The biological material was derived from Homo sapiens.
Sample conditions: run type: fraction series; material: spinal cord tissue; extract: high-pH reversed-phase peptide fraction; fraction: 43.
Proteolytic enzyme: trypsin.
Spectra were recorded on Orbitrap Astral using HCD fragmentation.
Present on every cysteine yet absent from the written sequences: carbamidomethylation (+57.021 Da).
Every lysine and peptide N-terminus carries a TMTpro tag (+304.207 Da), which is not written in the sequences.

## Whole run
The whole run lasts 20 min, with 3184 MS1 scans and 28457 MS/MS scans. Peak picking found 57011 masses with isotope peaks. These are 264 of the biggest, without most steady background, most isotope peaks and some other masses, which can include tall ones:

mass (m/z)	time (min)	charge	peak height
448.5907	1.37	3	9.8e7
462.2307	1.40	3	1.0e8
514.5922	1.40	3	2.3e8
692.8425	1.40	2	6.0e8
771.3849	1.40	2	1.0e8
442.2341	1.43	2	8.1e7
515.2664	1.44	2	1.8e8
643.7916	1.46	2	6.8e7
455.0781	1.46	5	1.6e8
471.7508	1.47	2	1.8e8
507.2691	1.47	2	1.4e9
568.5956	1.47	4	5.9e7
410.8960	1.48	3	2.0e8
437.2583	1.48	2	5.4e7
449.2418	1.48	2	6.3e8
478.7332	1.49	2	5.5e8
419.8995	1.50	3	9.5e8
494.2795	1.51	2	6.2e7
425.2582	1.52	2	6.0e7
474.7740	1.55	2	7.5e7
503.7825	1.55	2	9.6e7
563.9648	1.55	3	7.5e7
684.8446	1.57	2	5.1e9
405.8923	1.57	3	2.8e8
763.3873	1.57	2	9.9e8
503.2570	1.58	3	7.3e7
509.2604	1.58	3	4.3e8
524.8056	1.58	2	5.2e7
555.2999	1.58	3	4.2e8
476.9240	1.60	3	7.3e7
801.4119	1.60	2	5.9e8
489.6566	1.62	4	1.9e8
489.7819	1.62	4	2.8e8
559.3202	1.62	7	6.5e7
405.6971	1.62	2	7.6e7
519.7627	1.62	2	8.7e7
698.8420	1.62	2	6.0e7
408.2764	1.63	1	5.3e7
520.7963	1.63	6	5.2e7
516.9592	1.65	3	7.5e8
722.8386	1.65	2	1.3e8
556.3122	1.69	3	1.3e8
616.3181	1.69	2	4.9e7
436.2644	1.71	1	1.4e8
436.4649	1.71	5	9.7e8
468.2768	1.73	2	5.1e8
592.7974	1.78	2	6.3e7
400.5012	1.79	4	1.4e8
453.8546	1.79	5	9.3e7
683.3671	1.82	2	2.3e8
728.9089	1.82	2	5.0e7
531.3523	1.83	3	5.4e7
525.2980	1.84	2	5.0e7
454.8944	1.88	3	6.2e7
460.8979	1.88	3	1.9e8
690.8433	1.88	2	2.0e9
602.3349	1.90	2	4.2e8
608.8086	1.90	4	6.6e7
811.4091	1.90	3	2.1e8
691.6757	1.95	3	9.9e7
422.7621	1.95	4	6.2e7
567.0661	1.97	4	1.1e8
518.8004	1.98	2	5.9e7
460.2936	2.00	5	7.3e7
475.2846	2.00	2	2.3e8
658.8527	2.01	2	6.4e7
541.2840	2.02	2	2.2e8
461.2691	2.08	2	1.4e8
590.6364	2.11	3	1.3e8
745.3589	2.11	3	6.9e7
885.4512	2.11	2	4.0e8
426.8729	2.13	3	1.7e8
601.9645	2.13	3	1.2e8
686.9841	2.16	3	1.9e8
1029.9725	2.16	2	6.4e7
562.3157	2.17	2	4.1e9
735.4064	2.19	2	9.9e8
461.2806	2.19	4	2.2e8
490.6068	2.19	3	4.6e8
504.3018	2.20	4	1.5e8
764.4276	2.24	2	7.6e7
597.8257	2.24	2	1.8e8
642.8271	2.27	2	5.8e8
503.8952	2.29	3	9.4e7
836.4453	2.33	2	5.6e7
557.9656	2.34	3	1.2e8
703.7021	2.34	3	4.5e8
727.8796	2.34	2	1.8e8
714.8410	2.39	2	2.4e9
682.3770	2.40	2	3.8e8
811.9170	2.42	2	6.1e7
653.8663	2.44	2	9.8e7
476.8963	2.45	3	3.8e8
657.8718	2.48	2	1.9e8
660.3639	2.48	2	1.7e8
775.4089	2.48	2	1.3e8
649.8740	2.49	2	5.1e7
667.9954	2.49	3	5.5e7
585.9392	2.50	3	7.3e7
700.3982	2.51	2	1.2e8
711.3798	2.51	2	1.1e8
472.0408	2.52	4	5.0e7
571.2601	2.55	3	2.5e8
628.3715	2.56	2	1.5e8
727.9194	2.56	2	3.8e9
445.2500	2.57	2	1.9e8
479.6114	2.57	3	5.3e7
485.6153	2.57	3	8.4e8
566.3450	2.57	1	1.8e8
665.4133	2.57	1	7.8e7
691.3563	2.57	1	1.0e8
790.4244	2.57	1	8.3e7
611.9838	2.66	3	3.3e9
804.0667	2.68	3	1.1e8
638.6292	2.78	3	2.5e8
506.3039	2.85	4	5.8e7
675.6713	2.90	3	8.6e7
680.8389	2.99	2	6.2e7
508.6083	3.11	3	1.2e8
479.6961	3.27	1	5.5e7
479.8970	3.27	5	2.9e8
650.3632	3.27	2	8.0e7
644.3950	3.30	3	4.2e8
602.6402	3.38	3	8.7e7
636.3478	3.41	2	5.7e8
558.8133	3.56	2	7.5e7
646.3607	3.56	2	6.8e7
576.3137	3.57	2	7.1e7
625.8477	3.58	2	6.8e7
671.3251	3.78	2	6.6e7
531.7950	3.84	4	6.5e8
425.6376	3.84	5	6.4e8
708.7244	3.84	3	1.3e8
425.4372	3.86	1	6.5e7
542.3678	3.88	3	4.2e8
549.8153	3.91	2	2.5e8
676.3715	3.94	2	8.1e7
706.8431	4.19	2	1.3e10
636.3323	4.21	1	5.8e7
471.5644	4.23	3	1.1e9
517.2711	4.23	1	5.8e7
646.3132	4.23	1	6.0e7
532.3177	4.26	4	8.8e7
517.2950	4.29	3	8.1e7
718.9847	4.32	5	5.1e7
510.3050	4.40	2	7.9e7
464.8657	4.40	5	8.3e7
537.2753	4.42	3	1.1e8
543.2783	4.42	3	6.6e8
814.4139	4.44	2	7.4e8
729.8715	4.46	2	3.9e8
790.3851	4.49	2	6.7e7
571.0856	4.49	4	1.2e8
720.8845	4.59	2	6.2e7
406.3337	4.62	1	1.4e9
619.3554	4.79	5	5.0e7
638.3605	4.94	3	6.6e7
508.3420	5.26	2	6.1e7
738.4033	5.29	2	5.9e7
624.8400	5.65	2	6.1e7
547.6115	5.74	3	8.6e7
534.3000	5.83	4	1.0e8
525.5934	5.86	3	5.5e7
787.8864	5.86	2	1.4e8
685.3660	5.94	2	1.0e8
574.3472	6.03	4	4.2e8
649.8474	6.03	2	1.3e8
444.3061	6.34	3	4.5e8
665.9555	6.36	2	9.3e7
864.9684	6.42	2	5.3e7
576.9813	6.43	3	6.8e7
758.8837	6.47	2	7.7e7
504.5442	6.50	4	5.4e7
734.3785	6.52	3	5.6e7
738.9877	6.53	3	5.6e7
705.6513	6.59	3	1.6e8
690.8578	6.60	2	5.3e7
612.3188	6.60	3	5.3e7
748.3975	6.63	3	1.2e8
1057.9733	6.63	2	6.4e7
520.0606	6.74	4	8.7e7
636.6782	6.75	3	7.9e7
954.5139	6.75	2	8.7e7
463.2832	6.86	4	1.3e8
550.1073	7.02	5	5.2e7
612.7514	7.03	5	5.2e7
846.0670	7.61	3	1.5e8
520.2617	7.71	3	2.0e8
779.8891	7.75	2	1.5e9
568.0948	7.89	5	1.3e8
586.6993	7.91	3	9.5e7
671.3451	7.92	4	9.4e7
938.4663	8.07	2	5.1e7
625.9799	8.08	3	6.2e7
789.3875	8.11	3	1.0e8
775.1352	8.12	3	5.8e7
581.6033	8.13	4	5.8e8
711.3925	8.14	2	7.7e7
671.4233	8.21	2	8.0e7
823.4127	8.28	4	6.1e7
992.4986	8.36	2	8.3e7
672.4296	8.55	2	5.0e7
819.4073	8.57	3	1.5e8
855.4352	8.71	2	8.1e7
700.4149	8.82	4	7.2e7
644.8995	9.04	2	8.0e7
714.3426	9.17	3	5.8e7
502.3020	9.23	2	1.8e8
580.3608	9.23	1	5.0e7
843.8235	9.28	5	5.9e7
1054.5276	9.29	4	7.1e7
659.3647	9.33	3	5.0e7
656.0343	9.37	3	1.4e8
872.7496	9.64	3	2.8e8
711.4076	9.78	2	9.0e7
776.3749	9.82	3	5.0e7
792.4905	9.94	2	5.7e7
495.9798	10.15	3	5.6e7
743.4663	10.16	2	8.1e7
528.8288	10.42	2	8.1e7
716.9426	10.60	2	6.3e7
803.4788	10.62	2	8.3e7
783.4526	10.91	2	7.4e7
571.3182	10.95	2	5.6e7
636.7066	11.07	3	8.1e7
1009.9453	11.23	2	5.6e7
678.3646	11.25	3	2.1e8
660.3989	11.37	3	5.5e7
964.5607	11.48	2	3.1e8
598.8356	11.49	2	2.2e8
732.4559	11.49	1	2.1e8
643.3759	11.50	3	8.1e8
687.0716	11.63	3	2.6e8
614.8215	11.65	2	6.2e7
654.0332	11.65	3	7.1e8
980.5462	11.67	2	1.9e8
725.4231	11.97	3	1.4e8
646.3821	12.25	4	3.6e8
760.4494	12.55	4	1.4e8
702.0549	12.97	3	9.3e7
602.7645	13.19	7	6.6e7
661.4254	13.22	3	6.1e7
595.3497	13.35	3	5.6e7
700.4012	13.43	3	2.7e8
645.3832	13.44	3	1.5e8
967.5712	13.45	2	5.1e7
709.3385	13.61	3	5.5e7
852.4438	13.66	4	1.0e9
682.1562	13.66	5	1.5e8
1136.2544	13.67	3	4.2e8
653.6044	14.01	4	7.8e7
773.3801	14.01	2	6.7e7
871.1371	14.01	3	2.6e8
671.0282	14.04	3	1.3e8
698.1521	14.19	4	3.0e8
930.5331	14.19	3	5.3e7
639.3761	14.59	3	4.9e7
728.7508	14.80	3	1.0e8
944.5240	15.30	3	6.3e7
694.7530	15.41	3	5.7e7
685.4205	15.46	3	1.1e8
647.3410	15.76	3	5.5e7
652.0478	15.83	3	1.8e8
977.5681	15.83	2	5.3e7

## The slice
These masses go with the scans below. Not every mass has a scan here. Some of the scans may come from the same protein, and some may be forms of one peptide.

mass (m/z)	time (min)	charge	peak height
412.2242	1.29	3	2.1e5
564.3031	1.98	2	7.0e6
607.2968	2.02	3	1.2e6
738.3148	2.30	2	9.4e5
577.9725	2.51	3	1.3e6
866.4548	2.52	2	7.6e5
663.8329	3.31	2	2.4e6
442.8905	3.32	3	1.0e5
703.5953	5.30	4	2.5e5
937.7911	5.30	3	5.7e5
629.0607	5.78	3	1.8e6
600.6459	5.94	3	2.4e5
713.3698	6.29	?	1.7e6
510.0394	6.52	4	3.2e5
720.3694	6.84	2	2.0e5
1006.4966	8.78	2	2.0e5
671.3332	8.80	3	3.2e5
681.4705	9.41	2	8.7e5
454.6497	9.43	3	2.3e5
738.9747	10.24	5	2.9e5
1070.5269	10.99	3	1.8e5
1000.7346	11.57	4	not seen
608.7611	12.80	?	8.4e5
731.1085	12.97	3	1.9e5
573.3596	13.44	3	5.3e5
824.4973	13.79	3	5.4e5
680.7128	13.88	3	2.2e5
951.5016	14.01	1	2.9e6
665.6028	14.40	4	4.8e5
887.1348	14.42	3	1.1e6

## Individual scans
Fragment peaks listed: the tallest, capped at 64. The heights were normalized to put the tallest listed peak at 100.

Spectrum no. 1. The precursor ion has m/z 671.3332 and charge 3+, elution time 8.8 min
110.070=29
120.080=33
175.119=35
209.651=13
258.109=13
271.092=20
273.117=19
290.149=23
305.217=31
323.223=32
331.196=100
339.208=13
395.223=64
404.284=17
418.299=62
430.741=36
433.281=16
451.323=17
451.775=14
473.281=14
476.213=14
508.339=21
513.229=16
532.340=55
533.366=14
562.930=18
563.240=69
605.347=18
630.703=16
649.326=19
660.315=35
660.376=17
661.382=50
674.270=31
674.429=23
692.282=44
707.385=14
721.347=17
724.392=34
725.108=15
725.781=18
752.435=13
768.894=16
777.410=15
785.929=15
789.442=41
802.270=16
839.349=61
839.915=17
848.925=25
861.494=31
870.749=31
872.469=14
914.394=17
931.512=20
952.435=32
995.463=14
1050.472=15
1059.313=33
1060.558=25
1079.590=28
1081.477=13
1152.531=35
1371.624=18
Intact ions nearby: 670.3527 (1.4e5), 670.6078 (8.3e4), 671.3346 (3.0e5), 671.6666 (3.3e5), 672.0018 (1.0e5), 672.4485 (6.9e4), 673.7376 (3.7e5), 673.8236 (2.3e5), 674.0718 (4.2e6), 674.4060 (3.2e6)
Ion assignments:
  175.119 y1
  290.149 y2
  476.213 y4
  563.240 y5
  692.282 y6
  839.349 y7
  952.435 y8
  1081.477 y9
  418.299 b1
  532.340 b2
  661.382 b3
  789.442 b4
  931.512 b6
  1060.558 b7
  273.117 y2-NH3
  674.270 y6-H2O
  120.080 imm. F
What it could be: {"LNEQAAELFESGEDR": "very strong"}
From: Ubiquitin carboxyl-terminal hydrolase 25 (USP25, Q9UHP3)

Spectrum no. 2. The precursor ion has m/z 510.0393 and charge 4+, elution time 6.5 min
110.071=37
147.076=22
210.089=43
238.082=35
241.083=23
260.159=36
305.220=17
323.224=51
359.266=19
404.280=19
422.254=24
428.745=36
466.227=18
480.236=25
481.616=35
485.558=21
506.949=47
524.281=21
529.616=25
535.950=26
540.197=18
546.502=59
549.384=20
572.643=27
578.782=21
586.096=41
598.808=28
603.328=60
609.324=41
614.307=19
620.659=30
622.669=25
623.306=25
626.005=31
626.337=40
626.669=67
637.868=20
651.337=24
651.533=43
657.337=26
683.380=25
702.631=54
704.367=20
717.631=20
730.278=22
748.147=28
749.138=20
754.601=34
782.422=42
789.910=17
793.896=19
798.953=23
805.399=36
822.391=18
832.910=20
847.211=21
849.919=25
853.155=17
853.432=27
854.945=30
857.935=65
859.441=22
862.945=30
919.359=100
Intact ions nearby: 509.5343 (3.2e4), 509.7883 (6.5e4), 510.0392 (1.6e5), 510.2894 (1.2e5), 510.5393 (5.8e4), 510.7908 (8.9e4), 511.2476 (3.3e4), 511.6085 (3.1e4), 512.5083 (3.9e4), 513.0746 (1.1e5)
Ion assignments: none
What it could be: unknown

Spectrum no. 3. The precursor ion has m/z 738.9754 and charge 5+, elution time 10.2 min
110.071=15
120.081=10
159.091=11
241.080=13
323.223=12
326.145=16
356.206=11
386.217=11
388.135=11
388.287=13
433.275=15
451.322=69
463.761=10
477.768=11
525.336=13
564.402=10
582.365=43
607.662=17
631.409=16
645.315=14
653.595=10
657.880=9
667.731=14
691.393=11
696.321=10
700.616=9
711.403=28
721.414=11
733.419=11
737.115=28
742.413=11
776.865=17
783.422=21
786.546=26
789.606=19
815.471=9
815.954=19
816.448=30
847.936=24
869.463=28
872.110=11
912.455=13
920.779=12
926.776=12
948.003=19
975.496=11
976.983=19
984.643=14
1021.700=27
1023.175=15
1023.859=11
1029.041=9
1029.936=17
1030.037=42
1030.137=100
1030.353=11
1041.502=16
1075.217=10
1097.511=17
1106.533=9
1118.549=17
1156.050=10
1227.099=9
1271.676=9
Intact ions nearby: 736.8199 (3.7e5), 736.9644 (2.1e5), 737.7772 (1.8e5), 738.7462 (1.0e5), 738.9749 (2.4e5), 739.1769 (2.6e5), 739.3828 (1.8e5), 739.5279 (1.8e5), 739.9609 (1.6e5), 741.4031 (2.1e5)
Ion assignments:
  451.322 y1
  582.365 y2
  711.403 y3
  356.206 y3++
  869.463 y12++
  433.275 b1
  525.336 b4++
  783.422 b8++
  847.936 b9++
  912.455 b10++
  976.983 b11++
  1041.502 b12++
  1118.549 y16-H2O++
  1097.511 b13-NH3++
  388.135 internal EEE
  691.393 internal KEE
What it could be: {"QPSKEEEEEEEEEQLNQTLAEMK isolated at M+1": "strong"}
From: pre-rRNA 2'-O-ribose RNA methyltransferase FTSJ3 (FTSJ3, Q8IY81)

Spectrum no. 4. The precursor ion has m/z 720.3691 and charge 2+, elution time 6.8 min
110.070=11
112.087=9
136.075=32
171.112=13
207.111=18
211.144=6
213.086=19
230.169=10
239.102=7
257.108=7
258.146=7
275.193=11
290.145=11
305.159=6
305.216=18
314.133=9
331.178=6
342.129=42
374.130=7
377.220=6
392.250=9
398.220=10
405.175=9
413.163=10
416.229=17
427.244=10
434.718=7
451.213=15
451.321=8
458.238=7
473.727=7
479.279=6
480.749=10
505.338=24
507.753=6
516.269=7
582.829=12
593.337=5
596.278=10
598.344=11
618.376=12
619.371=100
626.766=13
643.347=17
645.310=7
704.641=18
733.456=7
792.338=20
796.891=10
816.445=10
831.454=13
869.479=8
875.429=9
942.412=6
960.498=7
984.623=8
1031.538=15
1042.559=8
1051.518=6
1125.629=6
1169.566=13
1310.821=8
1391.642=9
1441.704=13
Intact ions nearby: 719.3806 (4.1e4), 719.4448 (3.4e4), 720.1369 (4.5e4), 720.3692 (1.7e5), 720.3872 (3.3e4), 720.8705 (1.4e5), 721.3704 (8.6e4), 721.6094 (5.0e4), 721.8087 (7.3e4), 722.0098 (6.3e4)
Ion assignments:
  239.102 y2
  392.250 b1
  505.338 b2
  619.371 b3
  831.454 b5
  960.498 b6
  1031.538 b7
  342.129 internal PDE
  136.075 imm. Y
  305.216 intact tag
What it could be: {"SINPDEAVAYG": "very strong"}
From: Heat shock cognate 71 kDa protein (HSPA8, P11142) (or a close relative)

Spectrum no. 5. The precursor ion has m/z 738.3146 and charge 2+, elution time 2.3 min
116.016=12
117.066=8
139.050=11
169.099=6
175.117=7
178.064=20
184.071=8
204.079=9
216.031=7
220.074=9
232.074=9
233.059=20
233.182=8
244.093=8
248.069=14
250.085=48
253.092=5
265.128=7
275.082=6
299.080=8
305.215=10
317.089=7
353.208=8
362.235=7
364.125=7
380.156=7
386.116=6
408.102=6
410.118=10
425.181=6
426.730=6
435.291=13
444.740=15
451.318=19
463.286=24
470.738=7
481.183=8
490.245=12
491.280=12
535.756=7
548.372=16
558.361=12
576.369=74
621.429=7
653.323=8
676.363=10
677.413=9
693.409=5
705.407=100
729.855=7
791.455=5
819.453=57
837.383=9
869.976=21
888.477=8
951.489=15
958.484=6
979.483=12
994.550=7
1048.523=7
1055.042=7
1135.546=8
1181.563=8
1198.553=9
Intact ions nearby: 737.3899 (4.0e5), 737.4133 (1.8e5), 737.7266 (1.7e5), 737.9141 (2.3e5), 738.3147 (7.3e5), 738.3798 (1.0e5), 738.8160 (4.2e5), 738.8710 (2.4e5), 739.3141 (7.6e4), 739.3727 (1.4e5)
Ion assignments:
  250.085 y2
  410.118 y3
  362.235 b1
  463.286 b2
  576.369 b3
  705.407 b4
  819.453 b5
  979.483 b6
  232.074 y2-H2O
  558.361 b3-H2O
  435.291 a2
  548.372 a3
  677.413 a4
  791.455 a5
  951.489 a6
  220.074 internal CS-CO
  244.093 internal EN
  248.069 internal CS
  275.082 internal NC
  408.102 internal CSC
  305.215 intact tag
What it could be: {"GTLENCSCCA": "very strong"}
From: Metallothionein-1M (MT1M, Q8N339)

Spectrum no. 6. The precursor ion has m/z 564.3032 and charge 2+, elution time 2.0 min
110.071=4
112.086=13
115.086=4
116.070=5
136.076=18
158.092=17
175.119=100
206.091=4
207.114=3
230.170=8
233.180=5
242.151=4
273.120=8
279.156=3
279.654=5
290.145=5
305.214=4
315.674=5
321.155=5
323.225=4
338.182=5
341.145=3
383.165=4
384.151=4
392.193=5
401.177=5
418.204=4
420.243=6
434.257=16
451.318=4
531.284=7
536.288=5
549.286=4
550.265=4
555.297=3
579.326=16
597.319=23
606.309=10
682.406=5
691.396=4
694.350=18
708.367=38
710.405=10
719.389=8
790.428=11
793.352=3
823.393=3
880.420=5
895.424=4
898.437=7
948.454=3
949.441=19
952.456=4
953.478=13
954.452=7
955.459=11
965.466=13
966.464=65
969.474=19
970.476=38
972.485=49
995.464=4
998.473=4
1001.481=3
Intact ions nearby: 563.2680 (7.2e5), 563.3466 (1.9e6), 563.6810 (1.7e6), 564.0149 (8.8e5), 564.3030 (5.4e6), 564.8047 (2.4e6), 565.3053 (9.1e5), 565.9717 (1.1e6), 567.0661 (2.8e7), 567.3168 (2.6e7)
Ion assignments:
  175.119 y1
  338.182 y2
  579.326 y5
  708.367 y6
  420.243 b1
  549.286 b2
  606.309 b3
  719.389 b4
  790.428 b5
  953.478 b6
  158.092 y1-NH3
  321.155 y2-NH3
  392.193 y3-NH3
  691.396 a4
  555.297 precursor-H2O++
  242.151 internal GIA
  112.086 imm. R-NH3
  136.076 imm. Y
  305.214 intact tag
What it could be: {"DEGIAYR": "very strong"}
From: Peroxiredoxin-2 (PRDX2, P32119)

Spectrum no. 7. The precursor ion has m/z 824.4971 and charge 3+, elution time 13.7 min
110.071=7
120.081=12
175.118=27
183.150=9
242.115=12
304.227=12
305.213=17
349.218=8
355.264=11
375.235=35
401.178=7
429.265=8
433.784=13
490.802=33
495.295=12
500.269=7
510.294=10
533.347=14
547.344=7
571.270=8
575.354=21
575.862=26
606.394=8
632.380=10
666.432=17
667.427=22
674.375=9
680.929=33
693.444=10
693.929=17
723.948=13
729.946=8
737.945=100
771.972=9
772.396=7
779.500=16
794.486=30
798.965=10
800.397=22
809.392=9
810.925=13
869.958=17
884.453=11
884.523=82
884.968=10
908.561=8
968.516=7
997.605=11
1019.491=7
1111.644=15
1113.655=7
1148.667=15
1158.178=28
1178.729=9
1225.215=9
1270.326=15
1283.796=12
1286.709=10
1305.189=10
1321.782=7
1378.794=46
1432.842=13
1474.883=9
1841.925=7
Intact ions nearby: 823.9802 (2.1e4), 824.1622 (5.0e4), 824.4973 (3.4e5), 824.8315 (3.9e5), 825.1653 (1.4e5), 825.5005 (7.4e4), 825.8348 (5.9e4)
Ion assignments:
  175.118 y1
  375.235 y3
  674.375 y6
  884.523 y8
  997.605 y9
  1111.644 y10
  1321.782 y12
  1378.794 y13
  433.784 b2++
  490.802 b4++
  547.344 b5++
  575.862 b6++
  680.929 b8++
  1474.883 b9
  737.945 b9++
  794.486 b10++
  510.294 internal PLLAD
  305.213 intact tag
What it could be: {"KEGGLGPLNIPLLADVTR": "very strong"}
From: Peroxiredoxin-2 (PRDX2, P32119)

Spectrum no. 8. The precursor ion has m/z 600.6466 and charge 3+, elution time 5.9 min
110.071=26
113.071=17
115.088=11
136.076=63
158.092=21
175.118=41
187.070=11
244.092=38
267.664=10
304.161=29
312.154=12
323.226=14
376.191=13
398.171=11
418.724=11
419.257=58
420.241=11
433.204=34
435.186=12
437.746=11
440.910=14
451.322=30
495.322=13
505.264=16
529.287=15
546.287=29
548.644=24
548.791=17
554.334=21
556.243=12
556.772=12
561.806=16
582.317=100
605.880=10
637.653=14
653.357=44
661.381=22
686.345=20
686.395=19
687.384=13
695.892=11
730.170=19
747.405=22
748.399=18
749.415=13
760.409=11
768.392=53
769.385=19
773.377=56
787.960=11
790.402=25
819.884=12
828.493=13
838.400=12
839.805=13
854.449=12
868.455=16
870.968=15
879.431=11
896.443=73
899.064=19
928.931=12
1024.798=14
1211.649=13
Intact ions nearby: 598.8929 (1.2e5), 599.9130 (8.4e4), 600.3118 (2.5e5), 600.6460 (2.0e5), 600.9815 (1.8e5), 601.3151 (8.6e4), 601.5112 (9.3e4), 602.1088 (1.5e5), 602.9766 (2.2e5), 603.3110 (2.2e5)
Ion assignments:
  175.118 y1
  304.161 y2
  433.204 y3
  546.287 y4
  419.257 b1
  582.317 b2
  653.357 b3
  768.392 b4
  748.399 b10++
  158.092 y1-NH3
  554.334 a2
  136.076 imm. Y
What it could be: {"NYADQ(+0.98)ISRLEER isolated at M+1": "moderate", "NYADQISRLEER isolated at M+2": "very weak"}
The 1 Da shift has two readings: isotope or deamidation.
From: C-Jun-amino-terminal kinase-interacting protein 4 (SPAG9, O60271) (or a close relative)

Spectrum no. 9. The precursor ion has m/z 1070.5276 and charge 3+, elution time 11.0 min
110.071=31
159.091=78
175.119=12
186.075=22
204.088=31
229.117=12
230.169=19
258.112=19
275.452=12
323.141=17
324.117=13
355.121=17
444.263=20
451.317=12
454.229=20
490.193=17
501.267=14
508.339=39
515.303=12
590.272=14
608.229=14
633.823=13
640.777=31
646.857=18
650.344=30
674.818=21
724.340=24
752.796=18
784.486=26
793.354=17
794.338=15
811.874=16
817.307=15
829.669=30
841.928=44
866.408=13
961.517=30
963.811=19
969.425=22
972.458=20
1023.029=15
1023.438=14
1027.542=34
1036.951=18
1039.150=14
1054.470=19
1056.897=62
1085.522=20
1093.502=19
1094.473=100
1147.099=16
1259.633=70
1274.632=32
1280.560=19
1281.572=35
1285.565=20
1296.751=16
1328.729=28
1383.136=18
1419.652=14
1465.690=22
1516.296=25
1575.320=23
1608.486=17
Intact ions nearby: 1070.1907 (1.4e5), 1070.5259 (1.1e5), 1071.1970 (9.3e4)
Ion assignments:
  451.317 y1
  508.339 y2
  784.486 y4
  1328.729 y10
  1023.438 b6
  1094.473 b7
  1280.560 b8
  159.091 imm. W
  1281.572 b8 13C
What it could be: {"DTEDEEAWIQETEPSATSTYLGK isolated at M+1": "strong"}
From: Spectrin alpha chain, erythrocytic 1 (SPTA1, P02549)

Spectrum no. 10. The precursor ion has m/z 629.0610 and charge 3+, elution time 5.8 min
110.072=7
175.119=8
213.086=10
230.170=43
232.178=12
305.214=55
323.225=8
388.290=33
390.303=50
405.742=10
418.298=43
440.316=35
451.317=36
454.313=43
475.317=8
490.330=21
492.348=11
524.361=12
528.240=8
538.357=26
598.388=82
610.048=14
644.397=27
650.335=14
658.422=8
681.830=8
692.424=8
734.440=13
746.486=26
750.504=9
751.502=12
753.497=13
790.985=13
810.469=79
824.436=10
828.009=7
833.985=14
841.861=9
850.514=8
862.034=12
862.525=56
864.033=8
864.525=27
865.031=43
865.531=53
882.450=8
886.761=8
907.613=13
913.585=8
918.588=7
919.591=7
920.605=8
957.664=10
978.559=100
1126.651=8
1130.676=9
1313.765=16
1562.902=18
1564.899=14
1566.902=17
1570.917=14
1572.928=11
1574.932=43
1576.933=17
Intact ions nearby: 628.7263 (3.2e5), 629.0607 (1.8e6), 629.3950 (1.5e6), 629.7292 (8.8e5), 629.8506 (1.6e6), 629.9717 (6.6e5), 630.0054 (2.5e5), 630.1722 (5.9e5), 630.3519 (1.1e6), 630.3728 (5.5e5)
Ion assignments:
  451.317 y1
  598.388 y2
  810.469 y4
  405.742 y4++
  978.559 y6
  734.440 y8++
  418.298 b1
  475.317 b2
  907.613 b3
  454.313 b3++
  538.357 b5++
  644.397 b7++
  390.303 a1
  528.240 internal PAPDF
  658.422 internal GKPA
  305.214 intact tag
What it could be: {"IGKPAPDFK": "very strong"}
From: Peroxiredoxin-2 (PRDX2, P32119)

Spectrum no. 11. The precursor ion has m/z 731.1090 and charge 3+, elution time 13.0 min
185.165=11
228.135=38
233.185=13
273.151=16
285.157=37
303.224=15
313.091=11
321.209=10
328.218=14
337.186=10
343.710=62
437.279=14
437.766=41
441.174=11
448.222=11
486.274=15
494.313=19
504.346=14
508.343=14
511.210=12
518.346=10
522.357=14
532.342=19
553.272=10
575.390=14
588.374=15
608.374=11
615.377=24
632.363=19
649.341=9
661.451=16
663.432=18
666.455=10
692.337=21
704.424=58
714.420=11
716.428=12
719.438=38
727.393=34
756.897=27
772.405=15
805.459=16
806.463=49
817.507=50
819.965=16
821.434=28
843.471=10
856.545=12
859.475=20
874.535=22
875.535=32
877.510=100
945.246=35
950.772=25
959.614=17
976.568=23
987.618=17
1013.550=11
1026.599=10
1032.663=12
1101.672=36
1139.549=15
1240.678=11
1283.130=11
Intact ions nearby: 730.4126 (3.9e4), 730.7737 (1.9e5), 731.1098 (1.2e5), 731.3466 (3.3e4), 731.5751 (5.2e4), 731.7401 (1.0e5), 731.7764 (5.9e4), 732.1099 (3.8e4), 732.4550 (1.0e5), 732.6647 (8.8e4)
Ion assignments: none
What it could be: unidentified

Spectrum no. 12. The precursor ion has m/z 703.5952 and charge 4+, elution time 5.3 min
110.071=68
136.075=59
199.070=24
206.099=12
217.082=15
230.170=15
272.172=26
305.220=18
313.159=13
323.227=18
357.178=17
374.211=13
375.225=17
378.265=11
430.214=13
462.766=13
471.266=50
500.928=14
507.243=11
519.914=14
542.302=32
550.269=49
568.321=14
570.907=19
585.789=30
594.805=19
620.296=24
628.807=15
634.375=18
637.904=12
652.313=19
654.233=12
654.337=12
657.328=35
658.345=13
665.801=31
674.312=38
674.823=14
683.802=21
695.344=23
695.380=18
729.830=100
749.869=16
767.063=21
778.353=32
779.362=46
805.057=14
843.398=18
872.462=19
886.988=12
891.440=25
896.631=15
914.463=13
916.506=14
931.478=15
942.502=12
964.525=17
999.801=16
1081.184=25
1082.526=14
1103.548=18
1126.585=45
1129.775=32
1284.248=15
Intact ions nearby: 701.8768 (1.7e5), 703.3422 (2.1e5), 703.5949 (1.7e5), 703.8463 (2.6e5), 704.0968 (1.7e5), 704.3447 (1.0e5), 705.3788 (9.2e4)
Ion assignments:
  272.172 y2
  471.266 y4
  542.302 y5
  657.328 y6
  942.502 y9
  1126.585 y11
  778.353 b5
  891.440 b6
  550.269 b8++
  585.789 b9++
  665.801 b10++
  729.830 b11++
  779.362 b12++
  843.398 b13++
  357.178 internal DGAL
  110.071 imm. H
What it could be: {"DDDGALHAACQVQPSATLDAAQPR": "very strong"}
From: Extracellular superoxide dismutase [Cu-Zn] (SOD3, P08294)

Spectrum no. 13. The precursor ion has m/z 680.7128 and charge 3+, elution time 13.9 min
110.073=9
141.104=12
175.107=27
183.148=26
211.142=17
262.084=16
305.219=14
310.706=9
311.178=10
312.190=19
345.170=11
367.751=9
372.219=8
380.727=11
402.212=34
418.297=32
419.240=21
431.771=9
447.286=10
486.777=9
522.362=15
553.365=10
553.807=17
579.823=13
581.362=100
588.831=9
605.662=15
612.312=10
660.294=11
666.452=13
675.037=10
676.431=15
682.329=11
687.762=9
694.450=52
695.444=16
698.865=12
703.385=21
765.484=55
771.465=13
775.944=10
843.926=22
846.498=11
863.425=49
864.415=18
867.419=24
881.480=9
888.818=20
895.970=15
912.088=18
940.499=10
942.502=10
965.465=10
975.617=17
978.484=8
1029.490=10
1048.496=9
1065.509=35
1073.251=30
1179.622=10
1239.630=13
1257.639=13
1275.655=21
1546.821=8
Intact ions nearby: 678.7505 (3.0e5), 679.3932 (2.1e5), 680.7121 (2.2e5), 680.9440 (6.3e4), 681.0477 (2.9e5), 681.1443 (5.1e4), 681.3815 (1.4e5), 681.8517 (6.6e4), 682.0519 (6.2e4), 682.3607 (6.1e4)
Ion assignments:
  419.240 y3
  703.385 y6
  863.425 y7
  1065.509 y9
  1275.655 y11
  418.297 b1
  581.362 b2
  694.450 b3
  765.484 b4
  975.617 b6
  402.212 y3-NH3
  1048.496 y9-NH3
  1257.639 y11-H2O
  676.431 b3-H2O
  553.365 a2
  666.452 a3
  675.037 precursor-NH3+++
  183.148 internal PL-CO
  211.142 internal PL
  262.084 internal TC
  312.190 internal PLT
What it could be: {"LYLAPLTTCGNLPFR": "very strong"}
From: tRNA-dihydrouridine(47) synthase [NAD(P)(+)]-like (DUS3L, Q96G46)

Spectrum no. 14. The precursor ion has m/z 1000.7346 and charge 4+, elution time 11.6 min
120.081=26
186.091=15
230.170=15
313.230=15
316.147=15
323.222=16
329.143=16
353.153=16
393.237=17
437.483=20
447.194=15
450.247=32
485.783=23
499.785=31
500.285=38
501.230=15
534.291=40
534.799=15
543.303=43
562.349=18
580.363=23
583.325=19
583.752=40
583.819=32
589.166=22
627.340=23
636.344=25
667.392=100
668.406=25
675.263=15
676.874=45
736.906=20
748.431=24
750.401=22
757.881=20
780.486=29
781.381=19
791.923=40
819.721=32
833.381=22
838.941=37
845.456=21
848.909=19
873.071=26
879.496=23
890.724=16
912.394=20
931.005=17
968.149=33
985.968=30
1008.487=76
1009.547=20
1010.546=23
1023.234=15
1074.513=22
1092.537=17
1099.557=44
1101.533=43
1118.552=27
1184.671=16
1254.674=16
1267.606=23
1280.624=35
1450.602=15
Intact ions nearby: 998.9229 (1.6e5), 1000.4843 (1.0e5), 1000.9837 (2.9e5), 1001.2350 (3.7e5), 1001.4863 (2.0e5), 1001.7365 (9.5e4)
Ion assignments:
  580.363 y2
  667.392 y3
  780.486 y4
  1009.547 y6
  450.247 b6++
  499.785 b7++
  543.303 b8++
  1184.671 b9
  636.344 b10++
  750.401 b12++
  1008.487 b17++
  1101.533 b18++
  562.349 y2-H2O
  534.291 b8-H2O++
  583.819 b9-H2O++
  627.340 b10-H2O++
  676.874 b11-H2O++
  791.923 b13-H2O++
  1092.537 b18-H2O++
  329.143 internal VND
  120.081 imm. F
  500.285 b7++ 13C
  1010.546 y6 13C
What it could be: {"SVVGHDVSVSVETQGDDWDTDPDFVNDISEK": "strong"}
From: Hematopoietic lineage cell-specific protein (HCLS1, P14317)

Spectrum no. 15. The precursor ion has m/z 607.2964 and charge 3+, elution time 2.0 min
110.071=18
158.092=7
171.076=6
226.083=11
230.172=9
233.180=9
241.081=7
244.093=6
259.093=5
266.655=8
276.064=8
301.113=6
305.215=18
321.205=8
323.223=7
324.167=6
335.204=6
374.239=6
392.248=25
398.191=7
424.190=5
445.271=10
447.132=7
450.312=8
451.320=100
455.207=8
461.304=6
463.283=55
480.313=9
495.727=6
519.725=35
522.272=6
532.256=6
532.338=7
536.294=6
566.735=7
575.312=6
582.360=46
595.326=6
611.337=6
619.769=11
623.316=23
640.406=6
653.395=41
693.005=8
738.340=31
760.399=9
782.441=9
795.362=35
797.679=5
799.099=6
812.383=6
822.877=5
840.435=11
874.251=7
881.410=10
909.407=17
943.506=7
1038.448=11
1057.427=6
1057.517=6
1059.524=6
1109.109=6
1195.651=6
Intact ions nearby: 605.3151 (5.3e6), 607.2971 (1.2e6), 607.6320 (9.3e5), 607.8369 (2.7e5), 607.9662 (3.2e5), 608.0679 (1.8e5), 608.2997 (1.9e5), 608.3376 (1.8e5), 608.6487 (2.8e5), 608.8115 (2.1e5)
Ion assignments:
  451.320 y1
  582.360 y2
  653.395 y3
  782.441 y4
  392.248 b1
  463.283 b2
  623.316 b3
  738.340 b4
  795.362 b5
  909.407 b6
  1038.448 b7
  445.271 b2-H2O
  881.410 a6
  226.083 internal NE-H2O
  241.081 internal EE-H2O
  244.093 internal NE
  259.093 internal EE
  276.064 internal CD
  301.113 internal GNE
  447.132 internal CDGN
  305.215 intact tag
What it could be: {"SACDGNEEAMK": "very strong"}
From: Spectrin alpha chain, erythrocytic 1 (SPTA1, P02549)

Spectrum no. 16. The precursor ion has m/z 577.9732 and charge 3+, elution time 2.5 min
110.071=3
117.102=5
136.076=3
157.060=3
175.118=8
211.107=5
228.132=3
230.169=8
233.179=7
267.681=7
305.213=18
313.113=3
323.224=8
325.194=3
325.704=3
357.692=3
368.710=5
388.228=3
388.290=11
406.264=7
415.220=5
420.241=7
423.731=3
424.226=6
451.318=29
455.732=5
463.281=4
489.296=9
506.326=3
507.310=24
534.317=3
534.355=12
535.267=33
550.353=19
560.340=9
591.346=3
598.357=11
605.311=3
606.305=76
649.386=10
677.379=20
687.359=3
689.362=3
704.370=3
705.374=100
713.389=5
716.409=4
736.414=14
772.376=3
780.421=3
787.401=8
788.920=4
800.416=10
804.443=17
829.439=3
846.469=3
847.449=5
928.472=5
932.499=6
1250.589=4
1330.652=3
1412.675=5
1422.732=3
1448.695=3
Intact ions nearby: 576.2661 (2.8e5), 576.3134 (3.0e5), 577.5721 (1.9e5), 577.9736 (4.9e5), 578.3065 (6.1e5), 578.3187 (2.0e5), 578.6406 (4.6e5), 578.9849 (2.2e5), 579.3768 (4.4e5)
Ion assignments:
  451.318 y1
  598.357 y2
  713.389 y3
  800.416 y4
  928.472 y5
  420.241 b1
  535.267 b2
  606.305 b3
  705.374 b4
  804.443 b5
  932.499 b6
  534.355 y2-CH4SO
  649.386 y3-CH4SO
  736.414 y4-CH4SO
  455.732 y5-H2O++
  687.359 b4-H2O
  677.379 a4
  228.132 internal VQ
  305.213 intact tag
What it could be: {"DDAVVQSDM(+15.99)K": "very strong"}
From: Heat shock cognate 71 kDa protein (HSPA8, P11142)

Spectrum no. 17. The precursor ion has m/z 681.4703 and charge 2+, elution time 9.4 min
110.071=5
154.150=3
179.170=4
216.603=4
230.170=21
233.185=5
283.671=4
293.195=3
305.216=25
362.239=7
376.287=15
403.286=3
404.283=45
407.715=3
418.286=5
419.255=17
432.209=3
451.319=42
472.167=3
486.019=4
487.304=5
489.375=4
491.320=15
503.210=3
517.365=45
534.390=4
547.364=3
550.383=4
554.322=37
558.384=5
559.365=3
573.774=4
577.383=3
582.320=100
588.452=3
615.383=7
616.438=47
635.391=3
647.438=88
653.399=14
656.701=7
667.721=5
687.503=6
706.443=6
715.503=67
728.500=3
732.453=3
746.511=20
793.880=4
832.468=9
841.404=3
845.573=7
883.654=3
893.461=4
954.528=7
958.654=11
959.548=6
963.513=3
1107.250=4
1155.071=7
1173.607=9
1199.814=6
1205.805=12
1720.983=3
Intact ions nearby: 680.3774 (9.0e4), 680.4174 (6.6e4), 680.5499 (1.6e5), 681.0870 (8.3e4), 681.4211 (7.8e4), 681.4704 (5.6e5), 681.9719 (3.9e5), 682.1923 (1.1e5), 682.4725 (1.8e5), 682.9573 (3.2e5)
Ion assignments:
  451.319 y1
  550.383 y2
  647.438 y3
  746.511 y4
  845.573 y5
  958.654 y6
  404.283 b1
  517.365 b2
  616.438 b3
  715.503 b4
  728.500 y4-H2O
  376.287 a1
  489.375 a2
  687.503 a4
  305.216 intact tag
What it could be: {"VLVVPVK": "very strong"}
From: Xaa-Pro aminopeptidase 1 (XPNPEP1, Q9NQW7)

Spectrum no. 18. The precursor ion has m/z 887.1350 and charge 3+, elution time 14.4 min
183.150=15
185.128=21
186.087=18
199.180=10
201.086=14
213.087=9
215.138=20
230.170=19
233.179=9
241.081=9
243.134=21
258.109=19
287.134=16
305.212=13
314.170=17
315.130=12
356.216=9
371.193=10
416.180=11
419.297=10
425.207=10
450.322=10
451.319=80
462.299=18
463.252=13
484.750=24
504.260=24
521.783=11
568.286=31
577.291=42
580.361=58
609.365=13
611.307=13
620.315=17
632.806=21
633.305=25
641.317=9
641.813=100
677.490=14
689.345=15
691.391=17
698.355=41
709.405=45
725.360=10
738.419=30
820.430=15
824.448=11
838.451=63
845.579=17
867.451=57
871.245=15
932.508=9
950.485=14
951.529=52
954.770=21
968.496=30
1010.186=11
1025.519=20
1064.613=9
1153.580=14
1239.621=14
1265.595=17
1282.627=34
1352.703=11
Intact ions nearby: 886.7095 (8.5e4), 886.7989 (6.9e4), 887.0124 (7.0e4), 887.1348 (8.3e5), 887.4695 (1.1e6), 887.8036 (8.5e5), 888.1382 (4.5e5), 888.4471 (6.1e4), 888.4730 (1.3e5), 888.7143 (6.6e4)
Ion assignments:
  451.319 y1
  580.361 y2
  709.405 y3
  838.451 y4
  951.529 y5
  1064.613 y6
  462.299 b1
  609.365 b2
  867.451 b4
  968.496 b5
  484.750 b5++
  1025.519 b6
  1153.580 b7
  577.291 b7++
  1282.627 b8
  641.813 b8++
  698.355 b9++
  691.391 y3-H2O
  820.430 y4-H2O
  950.485 b5-H2O
  504.260 b6-H2O++
  568.286 b7-H2O++
  1265.595 b8-NH3
  632.806 b8-H2O++
  633.305 b8-NH3++
  689.345 b9-H2O++
  725.360 b10-NH3++
  185.128 internal LA
  186.087 internal GQ
  201.086 internal AE
  215.138 internal EL-CO
  243.134 internal EL
  258.109 internal QE
  287.134 internal TGQ
  314.170 internal ELA
  315.130 internal GQE
  356.216 internal ELL
  371.193 internal QEL
  416.180 internal ETGQ
  305.212 intact tag
What it could be: {"R(+0.98)FEETGQELAELLEEEK": "strong"}
From: ADP-ribosylation factor-like protein 3 (ARL3, P36405)

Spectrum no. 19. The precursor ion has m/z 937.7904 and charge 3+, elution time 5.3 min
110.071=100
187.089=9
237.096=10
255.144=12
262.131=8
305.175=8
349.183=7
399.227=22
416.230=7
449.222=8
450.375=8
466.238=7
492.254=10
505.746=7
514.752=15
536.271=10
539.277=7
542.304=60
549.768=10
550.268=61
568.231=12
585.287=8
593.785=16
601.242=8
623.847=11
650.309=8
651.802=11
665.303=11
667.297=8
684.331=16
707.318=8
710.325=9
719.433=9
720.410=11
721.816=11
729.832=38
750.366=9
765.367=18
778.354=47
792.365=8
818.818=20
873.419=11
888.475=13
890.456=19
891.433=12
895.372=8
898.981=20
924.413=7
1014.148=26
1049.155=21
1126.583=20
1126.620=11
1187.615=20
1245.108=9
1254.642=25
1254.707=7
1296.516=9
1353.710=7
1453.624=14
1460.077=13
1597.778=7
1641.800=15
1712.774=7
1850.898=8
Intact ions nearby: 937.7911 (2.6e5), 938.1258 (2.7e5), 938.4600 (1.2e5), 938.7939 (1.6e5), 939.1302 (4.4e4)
The same neutral mass as scan 12, at another charge and at about the same time. Recurring here: that scan's b5, b6, b8++, b11++, y5 and y11.
Ion assignments:
  542.304 y5
  1126.583 y11
  1254.642 y12
  1353.710 y13
  1641.800 y15
  707.318 b4
  778.354 b5
  891.433 b6
  514.752 b7++
  550.268 b8++
  729.832 b11++
  255.144 y2-NH3
  873.419 b6-H2O
  505.746 b7-H2O++
  585.287 internal PSATLD
  110.071 imm. H
What it could be: {"DDDGALHAACQVQPSATLDAAQPR": "strong"}
From: Extracellular superoxide dismutase [Cu-Zn] (SOD3, P08294)

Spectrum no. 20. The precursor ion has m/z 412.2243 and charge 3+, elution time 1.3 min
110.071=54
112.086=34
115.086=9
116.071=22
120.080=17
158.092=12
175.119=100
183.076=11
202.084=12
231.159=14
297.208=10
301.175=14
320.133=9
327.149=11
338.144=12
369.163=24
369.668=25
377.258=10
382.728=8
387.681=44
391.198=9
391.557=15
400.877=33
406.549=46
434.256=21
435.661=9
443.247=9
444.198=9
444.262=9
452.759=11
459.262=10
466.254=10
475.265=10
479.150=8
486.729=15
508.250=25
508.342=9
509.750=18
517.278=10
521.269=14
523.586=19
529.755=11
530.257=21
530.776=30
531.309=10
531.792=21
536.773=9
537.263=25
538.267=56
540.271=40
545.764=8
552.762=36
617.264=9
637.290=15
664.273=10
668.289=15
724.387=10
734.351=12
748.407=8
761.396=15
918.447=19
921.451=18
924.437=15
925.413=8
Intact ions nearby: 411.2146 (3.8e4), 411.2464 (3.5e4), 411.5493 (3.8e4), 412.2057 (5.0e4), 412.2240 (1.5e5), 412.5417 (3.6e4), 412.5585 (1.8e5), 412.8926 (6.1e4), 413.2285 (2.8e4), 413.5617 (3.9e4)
Ion assignments:
  175.119 y1
  508.250 y4
  637.290 y5
  387.681 y6++
  231.159 b1++
  466.254 b5++
  530.776 b6++
  158.092 y1-NH3
  406.549 precursor-NH3+++
  110.071 imm. H
  112.086 imm. R-NH3
  120.080 imm. F
What it could be: {"RHEGFER": "strong"}
From: Spectrin alpha chain, erythrocytic 1 (SPTA1, P02549)

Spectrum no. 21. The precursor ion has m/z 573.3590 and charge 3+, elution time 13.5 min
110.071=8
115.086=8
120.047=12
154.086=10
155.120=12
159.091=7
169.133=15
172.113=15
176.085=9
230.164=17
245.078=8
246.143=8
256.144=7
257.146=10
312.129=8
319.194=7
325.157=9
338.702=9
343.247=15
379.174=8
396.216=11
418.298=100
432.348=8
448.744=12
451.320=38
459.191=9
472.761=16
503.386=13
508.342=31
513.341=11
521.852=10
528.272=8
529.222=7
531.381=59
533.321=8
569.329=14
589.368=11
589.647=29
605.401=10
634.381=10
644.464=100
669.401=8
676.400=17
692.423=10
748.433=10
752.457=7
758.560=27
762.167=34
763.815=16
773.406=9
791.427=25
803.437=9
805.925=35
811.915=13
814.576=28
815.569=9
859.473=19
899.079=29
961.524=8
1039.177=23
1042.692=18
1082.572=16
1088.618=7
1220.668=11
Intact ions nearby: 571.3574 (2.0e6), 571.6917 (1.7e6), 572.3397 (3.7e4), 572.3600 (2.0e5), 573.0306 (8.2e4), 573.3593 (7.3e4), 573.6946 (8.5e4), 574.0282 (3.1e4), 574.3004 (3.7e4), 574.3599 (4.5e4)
Ion assignments:
  451.320 y1
  508.342 y2
  676.400 y4
  338.702 y4++
  791.427 y5
  396.216 y5++
  961.524 y7
  418.298 b1
  531.381 b2
  644.464 b3
  814.576 b5
  1042.692 b7
  773.406 y5-H2O
  472.761 y7-NH3++
  503.386 a2
What it could be: {"ILLLGLDN(-17.03)AGK": "moderate", "ILILGLDN(-17.03)AGK": "very weak"}
The sequence fits with Ile and with Leu.
From: ADP-ribosylation factor-like protein 3 (ARL3, P36405) (or a close relative), if the peptide is right

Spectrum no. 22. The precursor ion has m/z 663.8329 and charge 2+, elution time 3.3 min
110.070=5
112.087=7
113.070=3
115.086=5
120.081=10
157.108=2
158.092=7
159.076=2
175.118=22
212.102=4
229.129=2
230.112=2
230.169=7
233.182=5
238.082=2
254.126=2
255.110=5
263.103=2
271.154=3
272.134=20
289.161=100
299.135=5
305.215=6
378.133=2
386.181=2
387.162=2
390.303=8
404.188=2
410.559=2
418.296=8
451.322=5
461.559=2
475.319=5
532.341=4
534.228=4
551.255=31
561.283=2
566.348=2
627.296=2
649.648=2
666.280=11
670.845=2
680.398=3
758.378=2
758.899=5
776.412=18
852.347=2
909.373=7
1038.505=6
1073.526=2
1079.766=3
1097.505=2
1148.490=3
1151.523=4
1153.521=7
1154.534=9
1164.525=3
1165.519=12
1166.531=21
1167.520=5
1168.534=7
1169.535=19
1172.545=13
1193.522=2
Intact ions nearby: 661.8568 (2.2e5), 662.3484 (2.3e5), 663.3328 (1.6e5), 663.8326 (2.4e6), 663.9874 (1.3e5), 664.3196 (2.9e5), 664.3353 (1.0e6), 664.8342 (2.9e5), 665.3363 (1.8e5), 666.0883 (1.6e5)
Ion assignments:
  175.118 y1
  289.161 y2
  404.188 y3
  551.255 y4
  666.280 y5
  852.347 y7
  909.373 y8
  418.296 b1
  475.319 b2
  532.341 b3
  776.412 b5
  1038.505 b7
  157.108 y1-H2O
  158.092 y1-NH3
  272.134 y2-NH3
  386.181 y3-H2O
  387.162 y3-NH3
  534.228 y4-NH3
  390.303 a1
  263.103 internal DF
  112.087 imm. R-NH3
  120.081 imm. F
  305.215 intact tag
What it could be: {"LGGEDFDNR": "very strong"}
From: Heat shock cognate 71 kDa protein (HSPA8, P11142) (or a close relative)

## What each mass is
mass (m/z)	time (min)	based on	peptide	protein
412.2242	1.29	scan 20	RHEGFER	SPTA1
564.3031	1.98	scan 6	DEGIAYR	PRDX2
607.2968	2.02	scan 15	SACDGNEEAMK	SPTA1
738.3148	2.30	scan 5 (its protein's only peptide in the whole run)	GTLENCSCCA	MT1M (rests on one peptide)
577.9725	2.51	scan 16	DDAVVQSDM(+15.99)K	HSPA8
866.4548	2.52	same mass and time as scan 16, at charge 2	DDAVVQSDM(+15.99)K	HSPA8
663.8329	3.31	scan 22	LGGEDFDNR	HSPA8 (or a close relative)
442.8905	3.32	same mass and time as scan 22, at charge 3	LGGEDFDNR	HSPA8 (or a close relative)
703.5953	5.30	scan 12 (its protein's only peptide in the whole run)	DDDGALHAACQVQPSATLDAAQPR	SOD3 (rests on one peptide)
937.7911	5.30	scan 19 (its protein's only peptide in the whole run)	DDDGALHAACQVQPSATLDAAQPR	SOD3 (rests on one peptide)
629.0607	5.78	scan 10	IGKPAPDFK	PRDX2
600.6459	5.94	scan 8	NYADQ(+0.98)ISRLEER isolated at M+1 (uncertain)	SPAG9 (or a close relative)
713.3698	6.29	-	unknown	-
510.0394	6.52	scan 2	unknown	-
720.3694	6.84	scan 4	SINPDEAVAYG	HSPA8 (or a close relative)
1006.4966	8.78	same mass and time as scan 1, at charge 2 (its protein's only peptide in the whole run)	LNEQAAELFESGEDR	USP25 (rests on one peptide)
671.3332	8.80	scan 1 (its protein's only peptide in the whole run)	LNEQAAELFESGEDR	USP25 (rests on one peptide)
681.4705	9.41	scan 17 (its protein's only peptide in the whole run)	VLVVPVK	XPNPEP1 (rests on one peptide)
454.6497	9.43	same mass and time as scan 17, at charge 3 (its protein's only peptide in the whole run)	VLVVPVK	XPNPEP1 (rests on one peptide)
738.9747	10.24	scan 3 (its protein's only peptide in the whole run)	QPSKEEEEEEEEEQLNQTLAEMK isolated at M+1	FTSJ3 (rests on one peptide)
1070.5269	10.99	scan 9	DTEDEEAWIQETEPSATSTYLGK isolated at M+1	SPTA1
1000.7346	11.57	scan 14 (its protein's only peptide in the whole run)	SVVGHDVSVSVETQGDDWDTDPDFVNDISEK	HCLS1 (rests on one peptide)
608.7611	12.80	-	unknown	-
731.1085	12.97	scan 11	unknown	-
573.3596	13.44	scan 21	ILLLGLDN(-17.03)AGK (uncertain)	ARL3 (or a close relative), if the peptide is right
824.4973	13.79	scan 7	KEGGLGPLNIPLLADVTR	PRDX2
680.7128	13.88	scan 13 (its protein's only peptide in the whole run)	LYLAPLTTCGNLPFR	DUS3L (rests on one peptide)
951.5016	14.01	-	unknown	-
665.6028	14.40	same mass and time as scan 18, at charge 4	R(+0.98)FEETGQELAELLEEEK	ARL3
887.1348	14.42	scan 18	R(+0.98)FEETGQELAELLEEEK	ARL3

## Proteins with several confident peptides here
- Scans 4, 16 and 22: 3 peptides of Heat shock cognate 71 kDa protein (HSPA8, P11142). These scans cover residues 79-88, 228-236 and 362-372 of its 646 residues. 2 of the peptides could also come from a close relative.
- Scans 6, 7 and 10: 3 peptides of Peroxiredoxin-2 (PRDX2, P32119). These scans cover residues 8-16, 92-109 and 121-127 of its 198 residues.
- Scans 9, 15 and 20: 3 peptides of Spectrin alpha chain, erythrocytic 1 (SPTA1, P02549). These scans cover residues 801-823, 1224-1230 and 1569-1579 of its 2419 residues.